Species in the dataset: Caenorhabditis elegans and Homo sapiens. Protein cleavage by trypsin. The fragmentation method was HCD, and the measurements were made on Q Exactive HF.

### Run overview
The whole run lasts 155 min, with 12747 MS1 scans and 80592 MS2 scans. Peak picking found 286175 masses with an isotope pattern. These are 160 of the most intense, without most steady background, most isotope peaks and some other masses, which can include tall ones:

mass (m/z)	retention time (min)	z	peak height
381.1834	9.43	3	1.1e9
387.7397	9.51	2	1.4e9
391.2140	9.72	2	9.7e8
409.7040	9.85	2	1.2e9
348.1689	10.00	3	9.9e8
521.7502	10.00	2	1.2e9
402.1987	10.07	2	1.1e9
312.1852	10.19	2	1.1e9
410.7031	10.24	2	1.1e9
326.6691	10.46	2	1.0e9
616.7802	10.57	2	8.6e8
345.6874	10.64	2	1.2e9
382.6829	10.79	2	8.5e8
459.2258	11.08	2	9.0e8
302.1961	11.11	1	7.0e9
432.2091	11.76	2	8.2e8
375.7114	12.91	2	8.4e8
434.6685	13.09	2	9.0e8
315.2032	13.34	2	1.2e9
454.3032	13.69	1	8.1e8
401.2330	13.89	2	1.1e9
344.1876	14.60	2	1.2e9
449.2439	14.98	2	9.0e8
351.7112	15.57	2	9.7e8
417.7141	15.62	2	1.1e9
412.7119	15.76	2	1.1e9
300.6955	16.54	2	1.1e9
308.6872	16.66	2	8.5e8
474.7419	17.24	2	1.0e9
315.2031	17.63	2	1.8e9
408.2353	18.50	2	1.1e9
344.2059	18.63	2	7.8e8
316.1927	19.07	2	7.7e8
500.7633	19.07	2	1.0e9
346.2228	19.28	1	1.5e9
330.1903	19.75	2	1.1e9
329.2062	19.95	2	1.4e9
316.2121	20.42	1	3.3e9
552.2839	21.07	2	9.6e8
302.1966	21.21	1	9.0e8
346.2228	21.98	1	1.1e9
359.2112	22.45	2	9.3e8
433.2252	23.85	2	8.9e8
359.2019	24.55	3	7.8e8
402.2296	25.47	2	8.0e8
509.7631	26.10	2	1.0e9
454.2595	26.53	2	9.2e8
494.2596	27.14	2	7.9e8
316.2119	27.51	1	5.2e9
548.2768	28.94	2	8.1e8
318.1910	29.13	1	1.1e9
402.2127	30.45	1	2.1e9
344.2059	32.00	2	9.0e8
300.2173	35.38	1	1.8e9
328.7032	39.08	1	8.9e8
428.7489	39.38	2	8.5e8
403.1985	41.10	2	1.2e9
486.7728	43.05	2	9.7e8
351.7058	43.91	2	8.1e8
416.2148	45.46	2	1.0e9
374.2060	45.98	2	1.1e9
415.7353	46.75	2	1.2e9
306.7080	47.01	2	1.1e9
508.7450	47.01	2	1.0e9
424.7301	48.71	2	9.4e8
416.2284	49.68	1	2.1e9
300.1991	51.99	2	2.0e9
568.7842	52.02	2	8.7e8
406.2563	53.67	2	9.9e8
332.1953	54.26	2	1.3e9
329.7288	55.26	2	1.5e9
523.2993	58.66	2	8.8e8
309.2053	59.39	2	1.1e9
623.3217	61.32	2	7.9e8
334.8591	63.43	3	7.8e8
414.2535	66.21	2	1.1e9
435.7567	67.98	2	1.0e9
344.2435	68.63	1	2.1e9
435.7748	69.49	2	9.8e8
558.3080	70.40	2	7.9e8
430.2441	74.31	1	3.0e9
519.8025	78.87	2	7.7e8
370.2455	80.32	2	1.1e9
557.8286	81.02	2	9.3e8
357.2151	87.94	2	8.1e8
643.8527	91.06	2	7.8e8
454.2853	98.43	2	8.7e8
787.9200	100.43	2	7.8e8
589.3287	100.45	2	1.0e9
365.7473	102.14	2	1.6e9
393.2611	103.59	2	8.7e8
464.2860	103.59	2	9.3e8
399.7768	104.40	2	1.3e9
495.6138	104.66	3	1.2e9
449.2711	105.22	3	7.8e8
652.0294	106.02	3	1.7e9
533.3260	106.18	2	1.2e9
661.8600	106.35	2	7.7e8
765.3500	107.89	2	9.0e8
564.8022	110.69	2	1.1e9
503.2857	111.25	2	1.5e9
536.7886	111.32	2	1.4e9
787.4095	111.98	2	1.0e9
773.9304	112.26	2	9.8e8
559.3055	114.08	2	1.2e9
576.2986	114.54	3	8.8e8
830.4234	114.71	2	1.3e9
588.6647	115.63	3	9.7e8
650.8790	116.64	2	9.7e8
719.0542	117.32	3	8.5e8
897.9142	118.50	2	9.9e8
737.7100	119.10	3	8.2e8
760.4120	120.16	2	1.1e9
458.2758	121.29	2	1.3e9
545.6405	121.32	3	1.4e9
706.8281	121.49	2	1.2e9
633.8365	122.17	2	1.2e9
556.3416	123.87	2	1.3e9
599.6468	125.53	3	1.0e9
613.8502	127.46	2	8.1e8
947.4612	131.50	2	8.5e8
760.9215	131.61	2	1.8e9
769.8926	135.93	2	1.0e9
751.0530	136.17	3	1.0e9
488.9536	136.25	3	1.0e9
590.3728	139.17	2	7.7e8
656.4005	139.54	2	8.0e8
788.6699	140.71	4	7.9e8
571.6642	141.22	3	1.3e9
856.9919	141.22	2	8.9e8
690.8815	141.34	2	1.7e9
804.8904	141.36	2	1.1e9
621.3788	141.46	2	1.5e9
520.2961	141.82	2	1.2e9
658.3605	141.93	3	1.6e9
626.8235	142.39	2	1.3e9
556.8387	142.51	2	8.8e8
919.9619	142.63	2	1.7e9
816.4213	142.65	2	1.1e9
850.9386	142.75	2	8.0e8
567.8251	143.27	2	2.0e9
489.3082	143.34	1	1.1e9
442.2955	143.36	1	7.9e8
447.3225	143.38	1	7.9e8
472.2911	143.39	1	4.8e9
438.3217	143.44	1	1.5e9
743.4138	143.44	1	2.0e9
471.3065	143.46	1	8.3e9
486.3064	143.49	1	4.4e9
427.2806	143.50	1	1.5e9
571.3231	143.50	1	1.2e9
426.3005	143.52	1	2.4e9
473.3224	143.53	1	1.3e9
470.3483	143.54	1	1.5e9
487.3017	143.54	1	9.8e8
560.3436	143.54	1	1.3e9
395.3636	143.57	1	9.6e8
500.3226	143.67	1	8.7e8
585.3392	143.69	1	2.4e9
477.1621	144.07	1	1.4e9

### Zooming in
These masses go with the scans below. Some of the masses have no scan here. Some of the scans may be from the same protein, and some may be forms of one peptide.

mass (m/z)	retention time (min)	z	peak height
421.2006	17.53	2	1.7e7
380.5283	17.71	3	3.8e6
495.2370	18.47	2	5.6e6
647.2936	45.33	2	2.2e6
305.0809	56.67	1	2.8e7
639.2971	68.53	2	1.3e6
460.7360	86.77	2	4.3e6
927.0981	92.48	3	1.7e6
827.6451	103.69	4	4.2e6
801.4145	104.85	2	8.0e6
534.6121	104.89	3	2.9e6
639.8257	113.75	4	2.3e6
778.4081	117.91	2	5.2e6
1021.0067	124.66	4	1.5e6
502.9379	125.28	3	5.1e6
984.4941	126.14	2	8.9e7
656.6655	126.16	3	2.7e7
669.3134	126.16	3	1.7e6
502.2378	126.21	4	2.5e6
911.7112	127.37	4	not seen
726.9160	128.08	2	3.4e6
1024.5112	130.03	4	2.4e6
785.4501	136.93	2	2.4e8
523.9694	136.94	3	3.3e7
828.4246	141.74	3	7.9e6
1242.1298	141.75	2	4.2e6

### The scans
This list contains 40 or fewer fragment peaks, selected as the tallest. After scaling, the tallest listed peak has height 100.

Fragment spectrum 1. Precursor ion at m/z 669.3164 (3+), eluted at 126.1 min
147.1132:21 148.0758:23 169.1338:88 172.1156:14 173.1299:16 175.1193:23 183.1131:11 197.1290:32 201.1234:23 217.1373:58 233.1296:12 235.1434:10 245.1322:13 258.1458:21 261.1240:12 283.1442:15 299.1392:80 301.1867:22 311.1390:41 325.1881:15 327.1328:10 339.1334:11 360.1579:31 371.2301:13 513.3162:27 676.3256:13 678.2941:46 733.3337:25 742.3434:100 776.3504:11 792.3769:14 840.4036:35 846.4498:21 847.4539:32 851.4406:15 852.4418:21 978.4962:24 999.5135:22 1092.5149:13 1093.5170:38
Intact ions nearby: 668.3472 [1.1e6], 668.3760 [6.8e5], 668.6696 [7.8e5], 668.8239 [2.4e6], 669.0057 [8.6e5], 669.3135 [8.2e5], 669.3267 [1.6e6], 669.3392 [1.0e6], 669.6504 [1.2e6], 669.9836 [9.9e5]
Peak assignments: no assignments
Candidate peptides: none found

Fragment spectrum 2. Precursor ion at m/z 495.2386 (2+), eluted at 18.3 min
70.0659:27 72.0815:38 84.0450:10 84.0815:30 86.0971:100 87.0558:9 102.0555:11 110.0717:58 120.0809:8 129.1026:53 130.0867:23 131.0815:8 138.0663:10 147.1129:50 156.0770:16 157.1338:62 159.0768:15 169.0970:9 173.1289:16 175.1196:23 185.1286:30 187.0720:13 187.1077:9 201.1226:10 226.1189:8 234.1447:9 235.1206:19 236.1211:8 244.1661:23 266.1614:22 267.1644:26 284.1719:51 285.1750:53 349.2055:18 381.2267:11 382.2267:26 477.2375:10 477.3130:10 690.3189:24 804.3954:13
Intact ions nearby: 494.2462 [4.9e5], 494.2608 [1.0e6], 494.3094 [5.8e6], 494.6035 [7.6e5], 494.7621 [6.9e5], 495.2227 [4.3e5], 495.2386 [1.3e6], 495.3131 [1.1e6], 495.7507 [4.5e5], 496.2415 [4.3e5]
Peak assignments: Q-NH3 immonium 84.0450 | L/I immonium 86.0971 | N immonium 87.0558 | a2 159.0768 | y1 175.1196 | b2 187.0720 | y6 690.3189
Candidate peptides:
#1 DAISADNQR | moderate

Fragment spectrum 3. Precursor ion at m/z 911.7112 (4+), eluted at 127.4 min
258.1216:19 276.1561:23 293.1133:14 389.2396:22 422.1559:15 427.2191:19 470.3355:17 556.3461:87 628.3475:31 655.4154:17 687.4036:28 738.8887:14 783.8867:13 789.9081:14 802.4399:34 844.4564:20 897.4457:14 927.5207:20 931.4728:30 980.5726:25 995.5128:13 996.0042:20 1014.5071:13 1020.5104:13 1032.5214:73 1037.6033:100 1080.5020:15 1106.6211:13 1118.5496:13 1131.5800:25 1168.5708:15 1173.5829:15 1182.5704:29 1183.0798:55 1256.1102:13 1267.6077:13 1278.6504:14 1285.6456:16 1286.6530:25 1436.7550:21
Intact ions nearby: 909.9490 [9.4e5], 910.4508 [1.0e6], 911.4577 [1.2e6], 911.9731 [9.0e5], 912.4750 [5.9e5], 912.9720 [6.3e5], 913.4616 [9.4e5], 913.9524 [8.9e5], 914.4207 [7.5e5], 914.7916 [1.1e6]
Peak assignments: y2 276.1561 | y3 389.2396 | b4 427.2191 | y6 687.4036 | b14^2 738.8887 | y8 931.4728 | b19^2 995.5128 | y9-H2O 1014.5071 | y9 1032.5214 | b10 1106.6211 | y10 1131.5800 | b23-H2O^2 1173.5829 | b23^2 1182.5704 | b23^2 isotope 1183.0798 | b24^2 1256.1102 | y11 1278.6504
Candidate peptides:
#1 TPEVIHSITKPDGTPLSTDSTGEFVTEDGQIIEK picked at isotope +2 | high

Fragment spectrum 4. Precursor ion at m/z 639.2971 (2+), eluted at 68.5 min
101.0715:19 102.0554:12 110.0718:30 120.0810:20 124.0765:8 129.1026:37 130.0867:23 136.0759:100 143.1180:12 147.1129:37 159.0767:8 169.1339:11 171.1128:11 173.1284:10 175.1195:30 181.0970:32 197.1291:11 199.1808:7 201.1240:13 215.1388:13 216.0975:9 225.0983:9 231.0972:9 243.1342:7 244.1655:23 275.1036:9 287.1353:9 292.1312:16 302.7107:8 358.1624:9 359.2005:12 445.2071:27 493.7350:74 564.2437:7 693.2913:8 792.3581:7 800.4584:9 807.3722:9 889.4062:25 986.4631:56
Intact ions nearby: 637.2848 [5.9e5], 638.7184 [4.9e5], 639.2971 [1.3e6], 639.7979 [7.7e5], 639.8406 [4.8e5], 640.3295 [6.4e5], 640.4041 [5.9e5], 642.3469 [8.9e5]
Peak assignments: Q immonium 101.0715 | E immonium 102.0554 | Y immonium 136.0759 | int(PV-CO) 169.1339 | y1 175.1195 | int(PV) 197.1291 | b2-NH3 275.1036 | y2-NH3 287.1353 | b2 292.1312 | int(VEE) 358.1624 | y7^2 445.2071 | y8^2 493.7350 | y4 564.2437 | y5 693.2913 | y6 792.3581 | y7 889.4062 | y8 986.4631
Candidate peptides:
#1 YQPPVEEMER | very high

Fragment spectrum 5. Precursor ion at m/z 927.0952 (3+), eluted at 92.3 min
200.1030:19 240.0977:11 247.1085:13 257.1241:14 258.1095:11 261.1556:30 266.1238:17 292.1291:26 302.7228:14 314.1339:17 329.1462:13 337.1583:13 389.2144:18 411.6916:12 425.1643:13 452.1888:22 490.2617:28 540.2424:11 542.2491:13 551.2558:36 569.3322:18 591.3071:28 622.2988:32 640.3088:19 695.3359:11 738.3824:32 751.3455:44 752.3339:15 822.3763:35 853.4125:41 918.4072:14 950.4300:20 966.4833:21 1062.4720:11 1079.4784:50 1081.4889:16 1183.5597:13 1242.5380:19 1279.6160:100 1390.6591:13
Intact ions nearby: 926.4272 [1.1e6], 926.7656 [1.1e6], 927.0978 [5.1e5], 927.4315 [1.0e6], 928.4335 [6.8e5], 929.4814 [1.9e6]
Peak assignments: no assignments
Candidate peptides: unidentified

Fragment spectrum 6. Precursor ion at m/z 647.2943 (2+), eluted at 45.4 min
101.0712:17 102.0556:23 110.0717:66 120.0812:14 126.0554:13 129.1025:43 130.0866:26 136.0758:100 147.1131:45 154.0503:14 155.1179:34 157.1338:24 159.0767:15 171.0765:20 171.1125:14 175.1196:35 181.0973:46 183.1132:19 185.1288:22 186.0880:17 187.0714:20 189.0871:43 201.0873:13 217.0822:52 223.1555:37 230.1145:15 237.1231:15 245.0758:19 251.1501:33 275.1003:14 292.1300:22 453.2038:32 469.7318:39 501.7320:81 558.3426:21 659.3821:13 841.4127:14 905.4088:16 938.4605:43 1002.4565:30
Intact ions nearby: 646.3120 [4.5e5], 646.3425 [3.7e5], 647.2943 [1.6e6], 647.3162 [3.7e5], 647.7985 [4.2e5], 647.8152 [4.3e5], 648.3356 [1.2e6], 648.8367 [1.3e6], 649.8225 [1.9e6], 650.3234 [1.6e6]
Compared with scan 4, the neutral mass is about 15.99 Da heavier. The peaks in common include scan 4's b2 and y1. Moved by the same mass, divided by the ion's charge: scan 4's y7 to 905.4088, y7^2 to 453.2038, y8 to 1002.4565, y8^2 to 501.7320.
Peak assignments: Q immonium 101.0712 | E immonium 102.0556 | Y immonium 136.0758 | y1 175.1196 | b2-NH3 275.1003 | b2 292.1300 | y7^2 453.2038 | y8-CH4SO^2 469.7318 | y8^2 501.7320 | y7 905.4088 | y8-CH4SO 938.4605 | y8 1002.4565
Candidate peptides:
#1 YQPPVEEM(+15.99)ER | high

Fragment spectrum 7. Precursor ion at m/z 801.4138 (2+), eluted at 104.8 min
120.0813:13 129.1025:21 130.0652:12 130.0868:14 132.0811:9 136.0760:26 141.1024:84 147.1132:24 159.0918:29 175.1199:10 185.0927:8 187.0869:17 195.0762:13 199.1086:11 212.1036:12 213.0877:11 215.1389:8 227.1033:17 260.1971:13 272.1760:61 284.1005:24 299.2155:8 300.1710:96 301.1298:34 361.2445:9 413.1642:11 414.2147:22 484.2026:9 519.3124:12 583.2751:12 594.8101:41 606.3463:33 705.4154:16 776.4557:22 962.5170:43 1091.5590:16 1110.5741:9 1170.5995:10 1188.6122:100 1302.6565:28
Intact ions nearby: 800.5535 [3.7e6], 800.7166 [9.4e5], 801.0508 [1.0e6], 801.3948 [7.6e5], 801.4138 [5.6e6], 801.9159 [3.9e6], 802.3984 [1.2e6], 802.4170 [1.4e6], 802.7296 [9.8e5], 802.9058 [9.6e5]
Peak assignments: y1-H2O 129.1025 | y1-NH3 130.0868 | y1 147.1132 | W immonium 159.0918 | int(PE-CO) 199.1086 | int(NP) 212.1036 | int(TL) 215.1389 | int(PE) 227.1033 | y2 260.1971 | a2 272.1760 | b2 300.1710 | int(WN) 301.1298 | y3 361.2445 | int(PEGE) 413.1642 | b3 414.2147 | int(PEGEA) 484.2026 | y5 519.3124 | int(PEGEAV) 583.2751 | y12^2 594.8101 | y6 606.3463 | y7 705.4154 | y8 776.4557 | y10 962.5170 | y11 1091.5590 | y12-H2O 1170.5995 | y12 1188.6122 | y13 1302.6565
Candidate peptides:
#1 IWNPEGEAVSSATLK | very high

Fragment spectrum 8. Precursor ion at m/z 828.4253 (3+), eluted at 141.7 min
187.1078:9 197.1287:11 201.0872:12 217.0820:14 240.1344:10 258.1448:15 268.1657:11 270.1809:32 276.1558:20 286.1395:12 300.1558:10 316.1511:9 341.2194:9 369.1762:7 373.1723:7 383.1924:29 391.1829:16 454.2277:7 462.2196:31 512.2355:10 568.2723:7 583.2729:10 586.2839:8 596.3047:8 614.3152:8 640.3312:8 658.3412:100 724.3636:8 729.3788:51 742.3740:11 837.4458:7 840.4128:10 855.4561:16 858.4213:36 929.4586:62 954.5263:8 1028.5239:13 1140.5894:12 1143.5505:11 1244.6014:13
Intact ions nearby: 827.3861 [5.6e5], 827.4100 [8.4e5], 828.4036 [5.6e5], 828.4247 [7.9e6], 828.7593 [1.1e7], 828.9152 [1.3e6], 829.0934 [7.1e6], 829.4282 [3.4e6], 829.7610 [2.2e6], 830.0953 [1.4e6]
Peak assignments: int(PV) 197.1287 | int(AE) 201.0872 | int(TD) 217.0820 | y2-H2O 258.1448 | int(APV) 268.1657 | b3 270.1809 | y2 276.1558 | int(VEG) 286.1395 | int(LAD) 300.1558 | int(VTD) 316.1511 | b4 341.2194 | int(AEAP) 369.1762 | y3-H2O 373.1723 | int(PVAD) 383.1924 | y3 391.1829 | y4 462.2196 | int(PVADE) 512.2355 | b7-H2O 596.3047 | b7 614.3152 | y6-H2O 640.3312 | y6 658.3412 | b8-H2O 724.3636 | y7 729.3788 | b8 742.3740 | b9-H2O 837.4458 | y8-H2O 840.4128 | b9 855.4561 | y8 858.4213 | y9 929.4586 | b10 954.5263 | y10 1028.5239 | b12 1140.5894 | y11 1143.5505 | y12 1244.6014
Candidate peptides:
#1 GVLADGTQIVEGVTDVAEAPVADEK | very high

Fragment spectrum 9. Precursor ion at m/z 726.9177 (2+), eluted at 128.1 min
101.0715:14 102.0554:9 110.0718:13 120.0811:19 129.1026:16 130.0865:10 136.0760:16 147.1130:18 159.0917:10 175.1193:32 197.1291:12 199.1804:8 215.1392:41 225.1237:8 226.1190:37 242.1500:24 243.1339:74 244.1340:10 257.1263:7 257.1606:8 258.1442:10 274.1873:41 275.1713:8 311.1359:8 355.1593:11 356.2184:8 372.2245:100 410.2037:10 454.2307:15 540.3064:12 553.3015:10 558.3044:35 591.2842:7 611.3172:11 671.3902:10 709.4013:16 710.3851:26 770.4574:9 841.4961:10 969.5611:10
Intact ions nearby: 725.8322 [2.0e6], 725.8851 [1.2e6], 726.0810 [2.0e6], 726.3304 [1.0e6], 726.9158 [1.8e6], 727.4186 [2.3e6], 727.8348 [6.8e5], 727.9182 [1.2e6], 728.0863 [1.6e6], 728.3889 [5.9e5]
Peak assignments: Q immonium 101.0715 | E immonium 102.0554 | y1-H2O 129.1026 | y1-NH3 130.0865 | y1 147.1130 | W immonium 159.0917 | a2 215.1392 | b2-H2O 225.1237 | int(PQ) 226.1190 | int(IQ) 242.1500 | b2 243.1339 | int(QQ) 257.1263 | y2-H2O 257.1606 | y2-NH3 258.1442 | y2 275.1713 | b3 356.2184 | y3 372.2245 | y4 558.3044 | y5 671.3902 | y6 770.4574 | y7 841.4961 | y8 969.5611
Candidate peptides:
#1 LEIQQAVIWPQK | very high

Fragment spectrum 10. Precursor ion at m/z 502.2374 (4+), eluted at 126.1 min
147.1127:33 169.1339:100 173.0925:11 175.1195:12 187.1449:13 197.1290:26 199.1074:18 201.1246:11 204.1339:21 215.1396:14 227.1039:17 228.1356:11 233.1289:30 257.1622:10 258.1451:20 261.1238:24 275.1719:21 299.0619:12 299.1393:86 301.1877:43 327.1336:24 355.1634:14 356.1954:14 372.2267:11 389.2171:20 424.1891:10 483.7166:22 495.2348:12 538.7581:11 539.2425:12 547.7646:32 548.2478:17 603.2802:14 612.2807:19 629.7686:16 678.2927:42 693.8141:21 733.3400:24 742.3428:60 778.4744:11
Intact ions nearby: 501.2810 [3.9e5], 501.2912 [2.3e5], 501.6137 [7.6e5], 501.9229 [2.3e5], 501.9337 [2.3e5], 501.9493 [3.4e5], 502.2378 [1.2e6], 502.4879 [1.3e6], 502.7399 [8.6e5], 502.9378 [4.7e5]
Peak assignments: y1 147.1127 | int(PV-CO) 169.1339 | int(PV) 197.1290 | y2 204.1339 | int(YP-CO) 233.1289 | int(SGL) 258.1451 | int(YP) 261.1238 | a2 299.1393 | y3 301.1877 | b2 327.1336 | y7^2 355.1634 | y4 372.2267 | b3 424.1891 | y11-H2O^2 495.2348 | y12-H2O^2 538.7581 | y12-NH3^2 539.2425 | y12^2 547.7646 | y13-H2O^2 603.2802 | y13^2 612.2807 | y14^2 693.8141 | y15-H2O^2 733.3400 | y15^2 742.3428
Candidate peptides:
#1 YYPVPYESGLAGEGLAPGK with a calcium ion in place of two protons (+37.947 Da); the site is not settled | high

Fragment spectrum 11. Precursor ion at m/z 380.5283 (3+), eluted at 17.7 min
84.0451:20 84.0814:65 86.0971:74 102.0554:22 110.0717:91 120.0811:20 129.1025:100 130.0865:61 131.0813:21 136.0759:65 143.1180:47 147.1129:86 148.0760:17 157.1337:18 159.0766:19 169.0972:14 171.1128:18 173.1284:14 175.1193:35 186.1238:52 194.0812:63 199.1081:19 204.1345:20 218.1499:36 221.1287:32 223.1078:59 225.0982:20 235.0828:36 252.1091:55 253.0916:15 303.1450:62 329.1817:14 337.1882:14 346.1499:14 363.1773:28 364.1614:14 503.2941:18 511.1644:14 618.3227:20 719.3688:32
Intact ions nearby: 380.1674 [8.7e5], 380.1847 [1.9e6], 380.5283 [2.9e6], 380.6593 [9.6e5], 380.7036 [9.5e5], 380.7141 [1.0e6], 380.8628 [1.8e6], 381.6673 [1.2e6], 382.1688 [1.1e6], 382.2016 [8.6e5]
Peak assignments: E-H2O immonium 84.0451 | K-NH3 immonium 84.0814 | E immonium 102.0554 | y1-H2O 129.1025 | y1-NH3 130.0865 | Y immonium 136.0759 | a2 143.1180 | y1 147.1129 | b2 171.1128 | y4 503.2941 | y5 618.3227 | y6 719.3688
Candidate peptides:
#1 VASYTDAERK | very high

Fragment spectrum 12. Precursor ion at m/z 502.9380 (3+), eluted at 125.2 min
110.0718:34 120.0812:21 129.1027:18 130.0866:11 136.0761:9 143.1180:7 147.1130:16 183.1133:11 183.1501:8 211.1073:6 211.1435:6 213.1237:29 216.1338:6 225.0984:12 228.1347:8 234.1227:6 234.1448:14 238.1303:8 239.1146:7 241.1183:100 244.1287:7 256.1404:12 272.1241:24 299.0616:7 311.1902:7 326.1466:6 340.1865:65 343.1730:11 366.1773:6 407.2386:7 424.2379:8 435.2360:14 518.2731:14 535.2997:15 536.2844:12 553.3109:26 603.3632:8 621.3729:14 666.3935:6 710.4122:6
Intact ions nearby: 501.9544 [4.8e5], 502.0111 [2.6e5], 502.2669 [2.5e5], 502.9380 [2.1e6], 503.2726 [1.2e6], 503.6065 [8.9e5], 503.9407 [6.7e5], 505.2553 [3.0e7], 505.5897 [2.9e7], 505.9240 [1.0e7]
Peak assignments: H immonium 110.0718 | F immonium 120.0812 | y1-H2O 129.1027 | y1-NH3 130.0866 | Y immonium 136.0761 | y1 147.1130 | b2-NH3 211.1073 | y2-H2O 216.1338 | b2 228.1347 | y2 234.1448 | y7^2 424.2379 | y6 710.4122
Candidate peptides:
#1 LNFDGLHYLTVSK | high

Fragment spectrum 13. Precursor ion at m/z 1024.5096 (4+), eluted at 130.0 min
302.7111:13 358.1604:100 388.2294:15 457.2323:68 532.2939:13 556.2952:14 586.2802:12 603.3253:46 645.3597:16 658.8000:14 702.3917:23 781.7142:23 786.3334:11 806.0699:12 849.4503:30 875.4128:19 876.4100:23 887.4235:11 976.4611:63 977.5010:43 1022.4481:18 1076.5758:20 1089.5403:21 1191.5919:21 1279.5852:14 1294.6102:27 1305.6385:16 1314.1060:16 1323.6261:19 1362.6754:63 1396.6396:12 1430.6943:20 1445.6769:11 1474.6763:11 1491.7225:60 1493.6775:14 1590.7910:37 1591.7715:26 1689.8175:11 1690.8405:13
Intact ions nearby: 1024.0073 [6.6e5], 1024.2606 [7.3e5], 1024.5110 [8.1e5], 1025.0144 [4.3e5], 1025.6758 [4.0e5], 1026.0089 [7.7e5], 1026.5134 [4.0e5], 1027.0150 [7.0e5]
Peak assignments: y6 645.3597 | y8 875.4128 | y8 isotope 876.4100 | y9 976.4611 | b19-NH3^2 977.5010 | y10 1089.5403 | y12-H2O 1305.6385 | y13-H2O 1362.6754
Candidate peptides:
#1 VLPTDDSGNVVHPITRPDGTPLGTDASGSFITDDGQAIEK picked at isotope +2 | low

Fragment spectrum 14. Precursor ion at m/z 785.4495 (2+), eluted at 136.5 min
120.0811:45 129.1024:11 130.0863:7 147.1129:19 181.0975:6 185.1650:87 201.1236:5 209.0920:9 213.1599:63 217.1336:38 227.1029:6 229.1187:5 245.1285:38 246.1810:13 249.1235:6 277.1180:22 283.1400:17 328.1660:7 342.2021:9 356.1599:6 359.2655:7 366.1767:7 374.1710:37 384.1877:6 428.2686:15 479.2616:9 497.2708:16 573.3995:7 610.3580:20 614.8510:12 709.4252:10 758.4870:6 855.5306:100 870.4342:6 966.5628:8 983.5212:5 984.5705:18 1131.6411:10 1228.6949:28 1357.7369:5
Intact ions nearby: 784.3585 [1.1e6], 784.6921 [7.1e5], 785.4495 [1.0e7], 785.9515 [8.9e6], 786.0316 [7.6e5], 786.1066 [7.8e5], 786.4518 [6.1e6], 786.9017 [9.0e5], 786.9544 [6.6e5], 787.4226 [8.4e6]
Peak assignments: F immonium 120.0811 | y1-H2O 129.1024 | y1-NH3 130.0863 | y1 147.1129 | a2 185.1650 | int(VE-CO) 201.1236 | int(EP-H2O) 209.0920 | b2 213.1599 | int(PF-CO) 217.1336 | int(EP) 227.1029 | int(VE) 229.1187 | int(PF) 245.1285 | y2 246.1810 | int(FE-CO) 249.1235 | int(FE) 277.1180 | int(PGQ) 283.1400 | b3 342.2021 | int(EPF-H2O) 356.1599 | y3 359.2655 | int(EPF) 374.1710 | int(PGQT) 384.1877 | y8^2 428.2686 | int(PGQTL) 497.2708 | y5 573.3995 | int(PGQTLI) 610.3580 | y11^2 614.8510 | y8 855.5306 | y9-H2O 966.5628 | y9 984.5705 | y10 1131.6411 | y11 1228.6949 | y12 1357.7369
Candidate peptides:
#1 LVEPFEPGQTLIVK | very high

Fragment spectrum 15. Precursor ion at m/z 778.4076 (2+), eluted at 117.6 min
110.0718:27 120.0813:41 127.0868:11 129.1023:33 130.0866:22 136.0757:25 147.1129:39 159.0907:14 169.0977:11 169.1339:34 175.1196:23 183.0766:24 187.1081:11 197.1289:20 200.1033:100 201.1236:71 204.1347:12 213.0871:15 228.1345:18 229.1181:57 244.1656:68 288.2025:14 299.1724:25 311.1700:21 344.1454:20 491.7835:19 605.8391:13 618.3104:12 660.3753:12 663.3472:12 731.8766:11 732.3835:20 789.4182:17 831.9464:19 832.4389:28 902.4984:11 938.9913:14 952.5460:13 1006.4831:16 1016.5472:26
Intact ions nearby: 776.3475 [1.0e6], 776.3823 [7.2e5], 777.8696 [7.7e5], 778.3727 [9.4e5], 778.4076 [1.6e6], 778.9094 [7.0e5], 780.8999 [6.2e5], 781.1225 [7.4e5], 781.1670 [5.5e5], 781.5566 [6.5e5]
Peak assignments: y1-H2O 129.1023 | y1-NH3 130.0866 | y1 147.1129 | a2 201.1236 | b2 229.1181 | y2 244.1656 | int(PVN) 311.1700 | b3 344.1454 | y6 660.3753 | y7 789.4182 | y8 902.4984 | y9-CH4SO 952.5460 | y9 1016.5472
Candidate peptides:
#1 VEDPVNLEGM(+15.99)VLPK | very high

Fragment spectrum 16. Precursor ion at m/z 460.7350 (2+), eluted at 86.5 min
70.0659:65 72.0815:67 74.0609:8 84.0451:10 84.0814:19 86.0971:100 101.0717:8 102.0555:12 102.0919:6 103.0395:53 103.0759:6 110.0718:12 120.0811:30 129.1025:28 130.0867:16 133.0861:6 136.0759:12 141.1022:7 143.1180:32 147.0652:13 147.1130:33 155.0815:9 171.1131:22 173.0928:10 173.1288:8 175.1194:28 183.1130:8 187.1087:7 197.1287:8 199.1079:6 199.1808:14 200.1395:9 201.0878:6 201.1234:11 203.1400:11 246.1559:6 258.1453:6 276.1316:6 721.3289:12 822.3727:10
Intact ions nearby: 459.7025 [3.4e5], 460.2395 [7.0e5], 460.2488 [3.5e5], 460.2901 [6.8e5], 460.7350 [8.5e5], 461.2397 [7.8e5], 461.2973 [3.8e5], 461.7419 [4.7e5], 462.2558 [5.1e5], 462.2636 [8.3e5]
Peak assignments: no assignments
Candidate peptides: no reliable match

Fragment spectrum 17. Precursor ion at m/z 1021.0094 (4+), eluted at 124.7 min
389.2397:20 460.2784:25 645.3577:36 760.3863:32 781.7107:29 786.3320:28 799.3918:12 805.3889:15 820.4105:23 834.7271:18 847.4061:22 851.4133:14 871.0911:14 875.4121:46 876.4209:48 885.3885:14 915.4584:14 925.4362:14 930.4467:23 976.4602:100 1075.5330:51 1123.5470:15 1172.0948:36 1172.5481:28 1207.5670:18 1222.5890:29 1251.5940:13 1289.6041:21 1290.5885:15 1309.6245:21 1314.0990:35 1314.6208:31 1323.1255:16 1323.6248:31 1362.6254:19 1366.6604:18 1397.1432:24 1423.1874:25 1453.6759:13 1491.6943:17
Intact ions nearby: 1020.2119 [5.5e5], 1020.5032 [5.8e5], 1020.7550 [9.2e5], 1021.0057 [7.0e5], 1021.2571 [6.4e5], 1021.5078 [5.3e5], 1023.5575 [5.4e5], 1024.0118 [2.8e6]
Peak assignments: y3 389.2397 | y4 460.2784 | y6 645.3577 | y7 760.3863 | y8 875.4121 | y8 isotope 876.4209 | y9 976.4602 | y10 1075.5330 | y11 1222.5890 | y38^3 1289.6041 | y12 1309.6245 | b13-NH3 1314.6208 | y13 1366.6604 | y28^2 1423.1874 | y14 1453.6759
Candidate peptides:
#1 VLPTDDSGNVVHPITRPDGTPLGTDASGSFVTDDGQAIEK picked at isotope +2 | high

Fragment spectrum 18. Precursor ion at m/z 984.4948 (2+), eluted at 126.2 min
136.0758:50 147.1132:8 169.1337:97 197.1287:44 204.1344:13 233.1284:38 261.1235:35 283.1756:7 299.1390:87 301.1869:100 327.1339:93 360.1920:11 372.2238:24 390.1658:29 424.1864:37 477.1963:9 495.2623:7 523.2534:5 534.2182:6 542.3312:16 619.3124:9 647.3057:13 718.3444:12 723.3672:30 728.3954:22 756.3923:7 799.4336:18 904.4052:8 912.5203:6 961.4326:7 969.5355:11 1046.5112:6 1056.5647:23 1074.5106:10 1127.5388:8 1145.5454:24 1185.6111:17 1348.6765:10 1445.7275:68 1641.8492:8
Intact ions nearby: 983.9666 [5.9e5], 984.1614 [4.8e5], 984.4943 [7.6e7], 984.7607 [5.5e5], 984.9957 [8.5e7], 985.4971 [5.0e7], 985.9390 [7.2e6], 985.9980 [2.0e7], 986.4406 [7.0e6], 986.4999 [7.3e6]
Compared with scan 10, this peptide measures about 37.95 Da lighter. The peaks in common include that scan's b2, b3, y1, y2, y3 and y4. Shifted by that mass, divided by the ion's charge: scan 10's y15^2 to 723.3672.
Peak assignments: Y immonium 136.0758 | y1 147.1132 | int(PV-CO) 169.1337 | int(PV) 197.1287 | y2 204.1344 | int(YP-CO) 233.1284 | int(YP) 261.1235 | y3-H2O 283.1756 | a2 299.1390 | y3 301.1869 | b2 327.1339 | int(YPV) 360.1920 | y4 372.2238 | int(PYE) 390.1658 | b3 424.1864 | int(PYES) 477.1963 | a4 495.2623 | b4 523.2534 | int(PYESG) 534.2182 | y6 542.3312 | int(PYESGL) 647.3057 | y15^2 723.3672 | y8 728.3954 | y9 799.4336 | y10 912.5203 | y11 969.5355 | y12 1056.5647 | y13 1185.6111 | y14 1348.6765 | y15 1445.7275 | y17 1641.8492
Candidate peptides:
#1 YYPVPYESGLAGEGLAPGK | very high

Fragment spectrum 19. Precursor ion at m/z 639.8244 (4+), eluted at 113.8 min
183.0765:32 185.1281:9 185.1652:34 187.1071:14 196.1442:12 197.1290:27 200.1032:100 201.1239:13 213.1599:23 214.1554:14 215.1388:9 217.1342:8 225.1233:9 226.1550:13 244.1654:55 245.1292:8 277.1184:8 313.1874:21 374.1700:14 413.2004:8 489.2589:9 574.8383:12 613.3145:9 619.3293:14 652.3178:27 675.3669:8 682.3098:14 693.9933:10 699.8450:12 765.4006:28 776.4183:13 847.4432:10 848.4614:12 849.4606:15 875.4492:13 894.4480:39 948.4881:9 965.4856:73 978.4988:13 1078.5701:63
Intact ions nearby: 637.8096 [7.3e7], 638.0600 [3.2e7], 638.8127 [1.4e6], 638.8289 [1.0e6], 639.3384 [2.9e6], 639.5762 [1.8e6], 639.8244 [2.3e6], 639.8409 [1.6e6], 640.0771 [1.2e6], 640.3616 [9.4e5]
Peak assignments: a2 214.1554 | b2-NH3 225.1233 | y2-H2O 226.1550 | y2 244.1654 | y16^3 619.3293 | b6-H2O 682.3098 | y8 875.4492
Candidate peptides:
#1 QLDVEDVREIQFAHSSQDLTPK picked at isotope +1 | low

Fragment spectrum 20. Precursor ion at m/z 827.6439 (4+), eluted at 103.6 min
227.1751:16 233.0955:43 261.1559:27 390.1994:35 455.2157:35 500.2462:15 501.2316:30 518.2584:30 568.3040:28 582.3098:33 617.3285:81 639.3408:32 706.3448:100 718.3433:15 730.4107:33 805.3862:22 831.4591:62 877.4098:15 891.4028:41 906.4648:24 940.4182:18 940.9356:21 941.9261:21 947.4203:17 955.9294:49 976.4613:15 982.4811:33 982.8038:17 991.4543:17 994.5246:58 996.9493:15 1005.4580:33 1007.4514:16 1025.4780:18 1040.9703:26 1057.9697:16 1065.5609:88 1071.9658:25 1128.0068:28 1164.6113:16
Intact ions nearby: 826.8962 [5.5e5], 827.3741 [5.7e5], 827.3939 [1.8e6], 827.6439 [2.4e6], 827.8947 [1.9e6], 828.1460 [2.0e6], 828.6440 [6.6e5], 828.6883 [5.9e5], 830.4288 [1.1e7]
Peak assignments: no assignments
Candidate peptides: none found

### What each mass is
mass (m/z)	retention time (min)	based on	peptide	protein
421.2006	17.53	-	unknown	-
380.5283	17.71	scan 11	VASYTDAERK	eef-1B.1
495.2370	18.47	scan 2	DAISADNQR (uncertain)	scc-2, if the peptide is right
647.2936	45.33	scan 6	YQPPVEEM(+15.99)ER	ketn-1
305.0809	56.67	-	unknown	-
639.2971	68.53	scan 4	YQPPVEEMER	ketn-1
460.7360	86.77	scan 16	unknown	-
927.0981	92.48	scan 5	unknown	-
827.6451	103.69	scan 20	unknown	-
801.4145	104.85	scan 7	IWNPEGEAVSSATLK	ketn-1
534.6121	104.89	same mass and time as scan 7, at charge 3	IWNPEGEAVSSATLK	ketn-1
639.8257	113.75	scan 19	QLDVEDVREIQFAHSSQDLTPK picked at isotope +1 (uncertain)	ketn-1, if the peptide is right
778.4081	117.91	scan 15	VEDPVNLEGM(+15.99)VLPK	ppw-1
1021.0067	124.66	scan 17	VLPTDDSGNVVHPITRPDGTPLGTDASGSFVTDDGQAIEK picked at isotope +2	dig-1
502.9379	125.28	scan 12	LNFDGLHYLTVSK	ketn-1
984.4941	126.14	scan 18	YYPVPYESGLAGEGLAPGK	lec-2
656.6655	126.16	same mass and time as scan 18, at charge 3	YYPVPYESGLAGEGLAPGK	lec-2
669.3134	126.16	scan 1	unknown	-
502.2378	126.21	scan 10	YYPVPYESGLAGEGLAPGK with a calcium ion in place of two protons (+37.947 Da) (unlocalised)	lec-2
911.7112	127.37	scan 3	TPEVIHSITKPDGTPLSTDSTGEFVTEDGQIIEK picked at isotope +2	dig-1
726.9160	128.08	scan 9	LEIQQAVIWPQK	cdc-48.3
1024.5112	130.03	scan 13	VLPTDDSGNVVHPITRPDGTPLGTDASGSFITDDGQAIEK picked at isotope +2 (uncertain)	dig-1, if the peptide is right
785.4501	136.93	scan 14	LVEPFEPGQTLIVK	lec-2
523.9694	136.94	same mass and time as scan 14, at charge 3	LVEPFEPGQTLIVK	lec-2
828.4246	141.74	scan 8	GVLADGTQIVEGVTDVAEAPVADEK	lec-2
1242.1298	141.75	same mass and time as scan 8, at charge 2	GVLADGTQIVEGVTDVAEAPVADEK	lec-2

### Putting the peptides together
- Scans 3 and 17: 2 peptides of Mesocentin (dig-1, Q09165). These scans cover residues 7266-7299 and 8034-8073 of its 13100 residues. Scan 13 may belong here too.
- Scans 4, 6, 7 and 12: 3 peptides of Kettin homolog (ketn-1, V6CLP5). These scans cover residues 3127-3141, 4146-4158 and 4300-4309 of its 4963 residues. Scan 19 may belong here too.
- Scans 8, 10, 14 and 18: 3 peptides of 32 kDa GBP (lec-2, Q20684). These scans cover residues 124-148, 982-995 and 1112-1130 of its 1245 residues.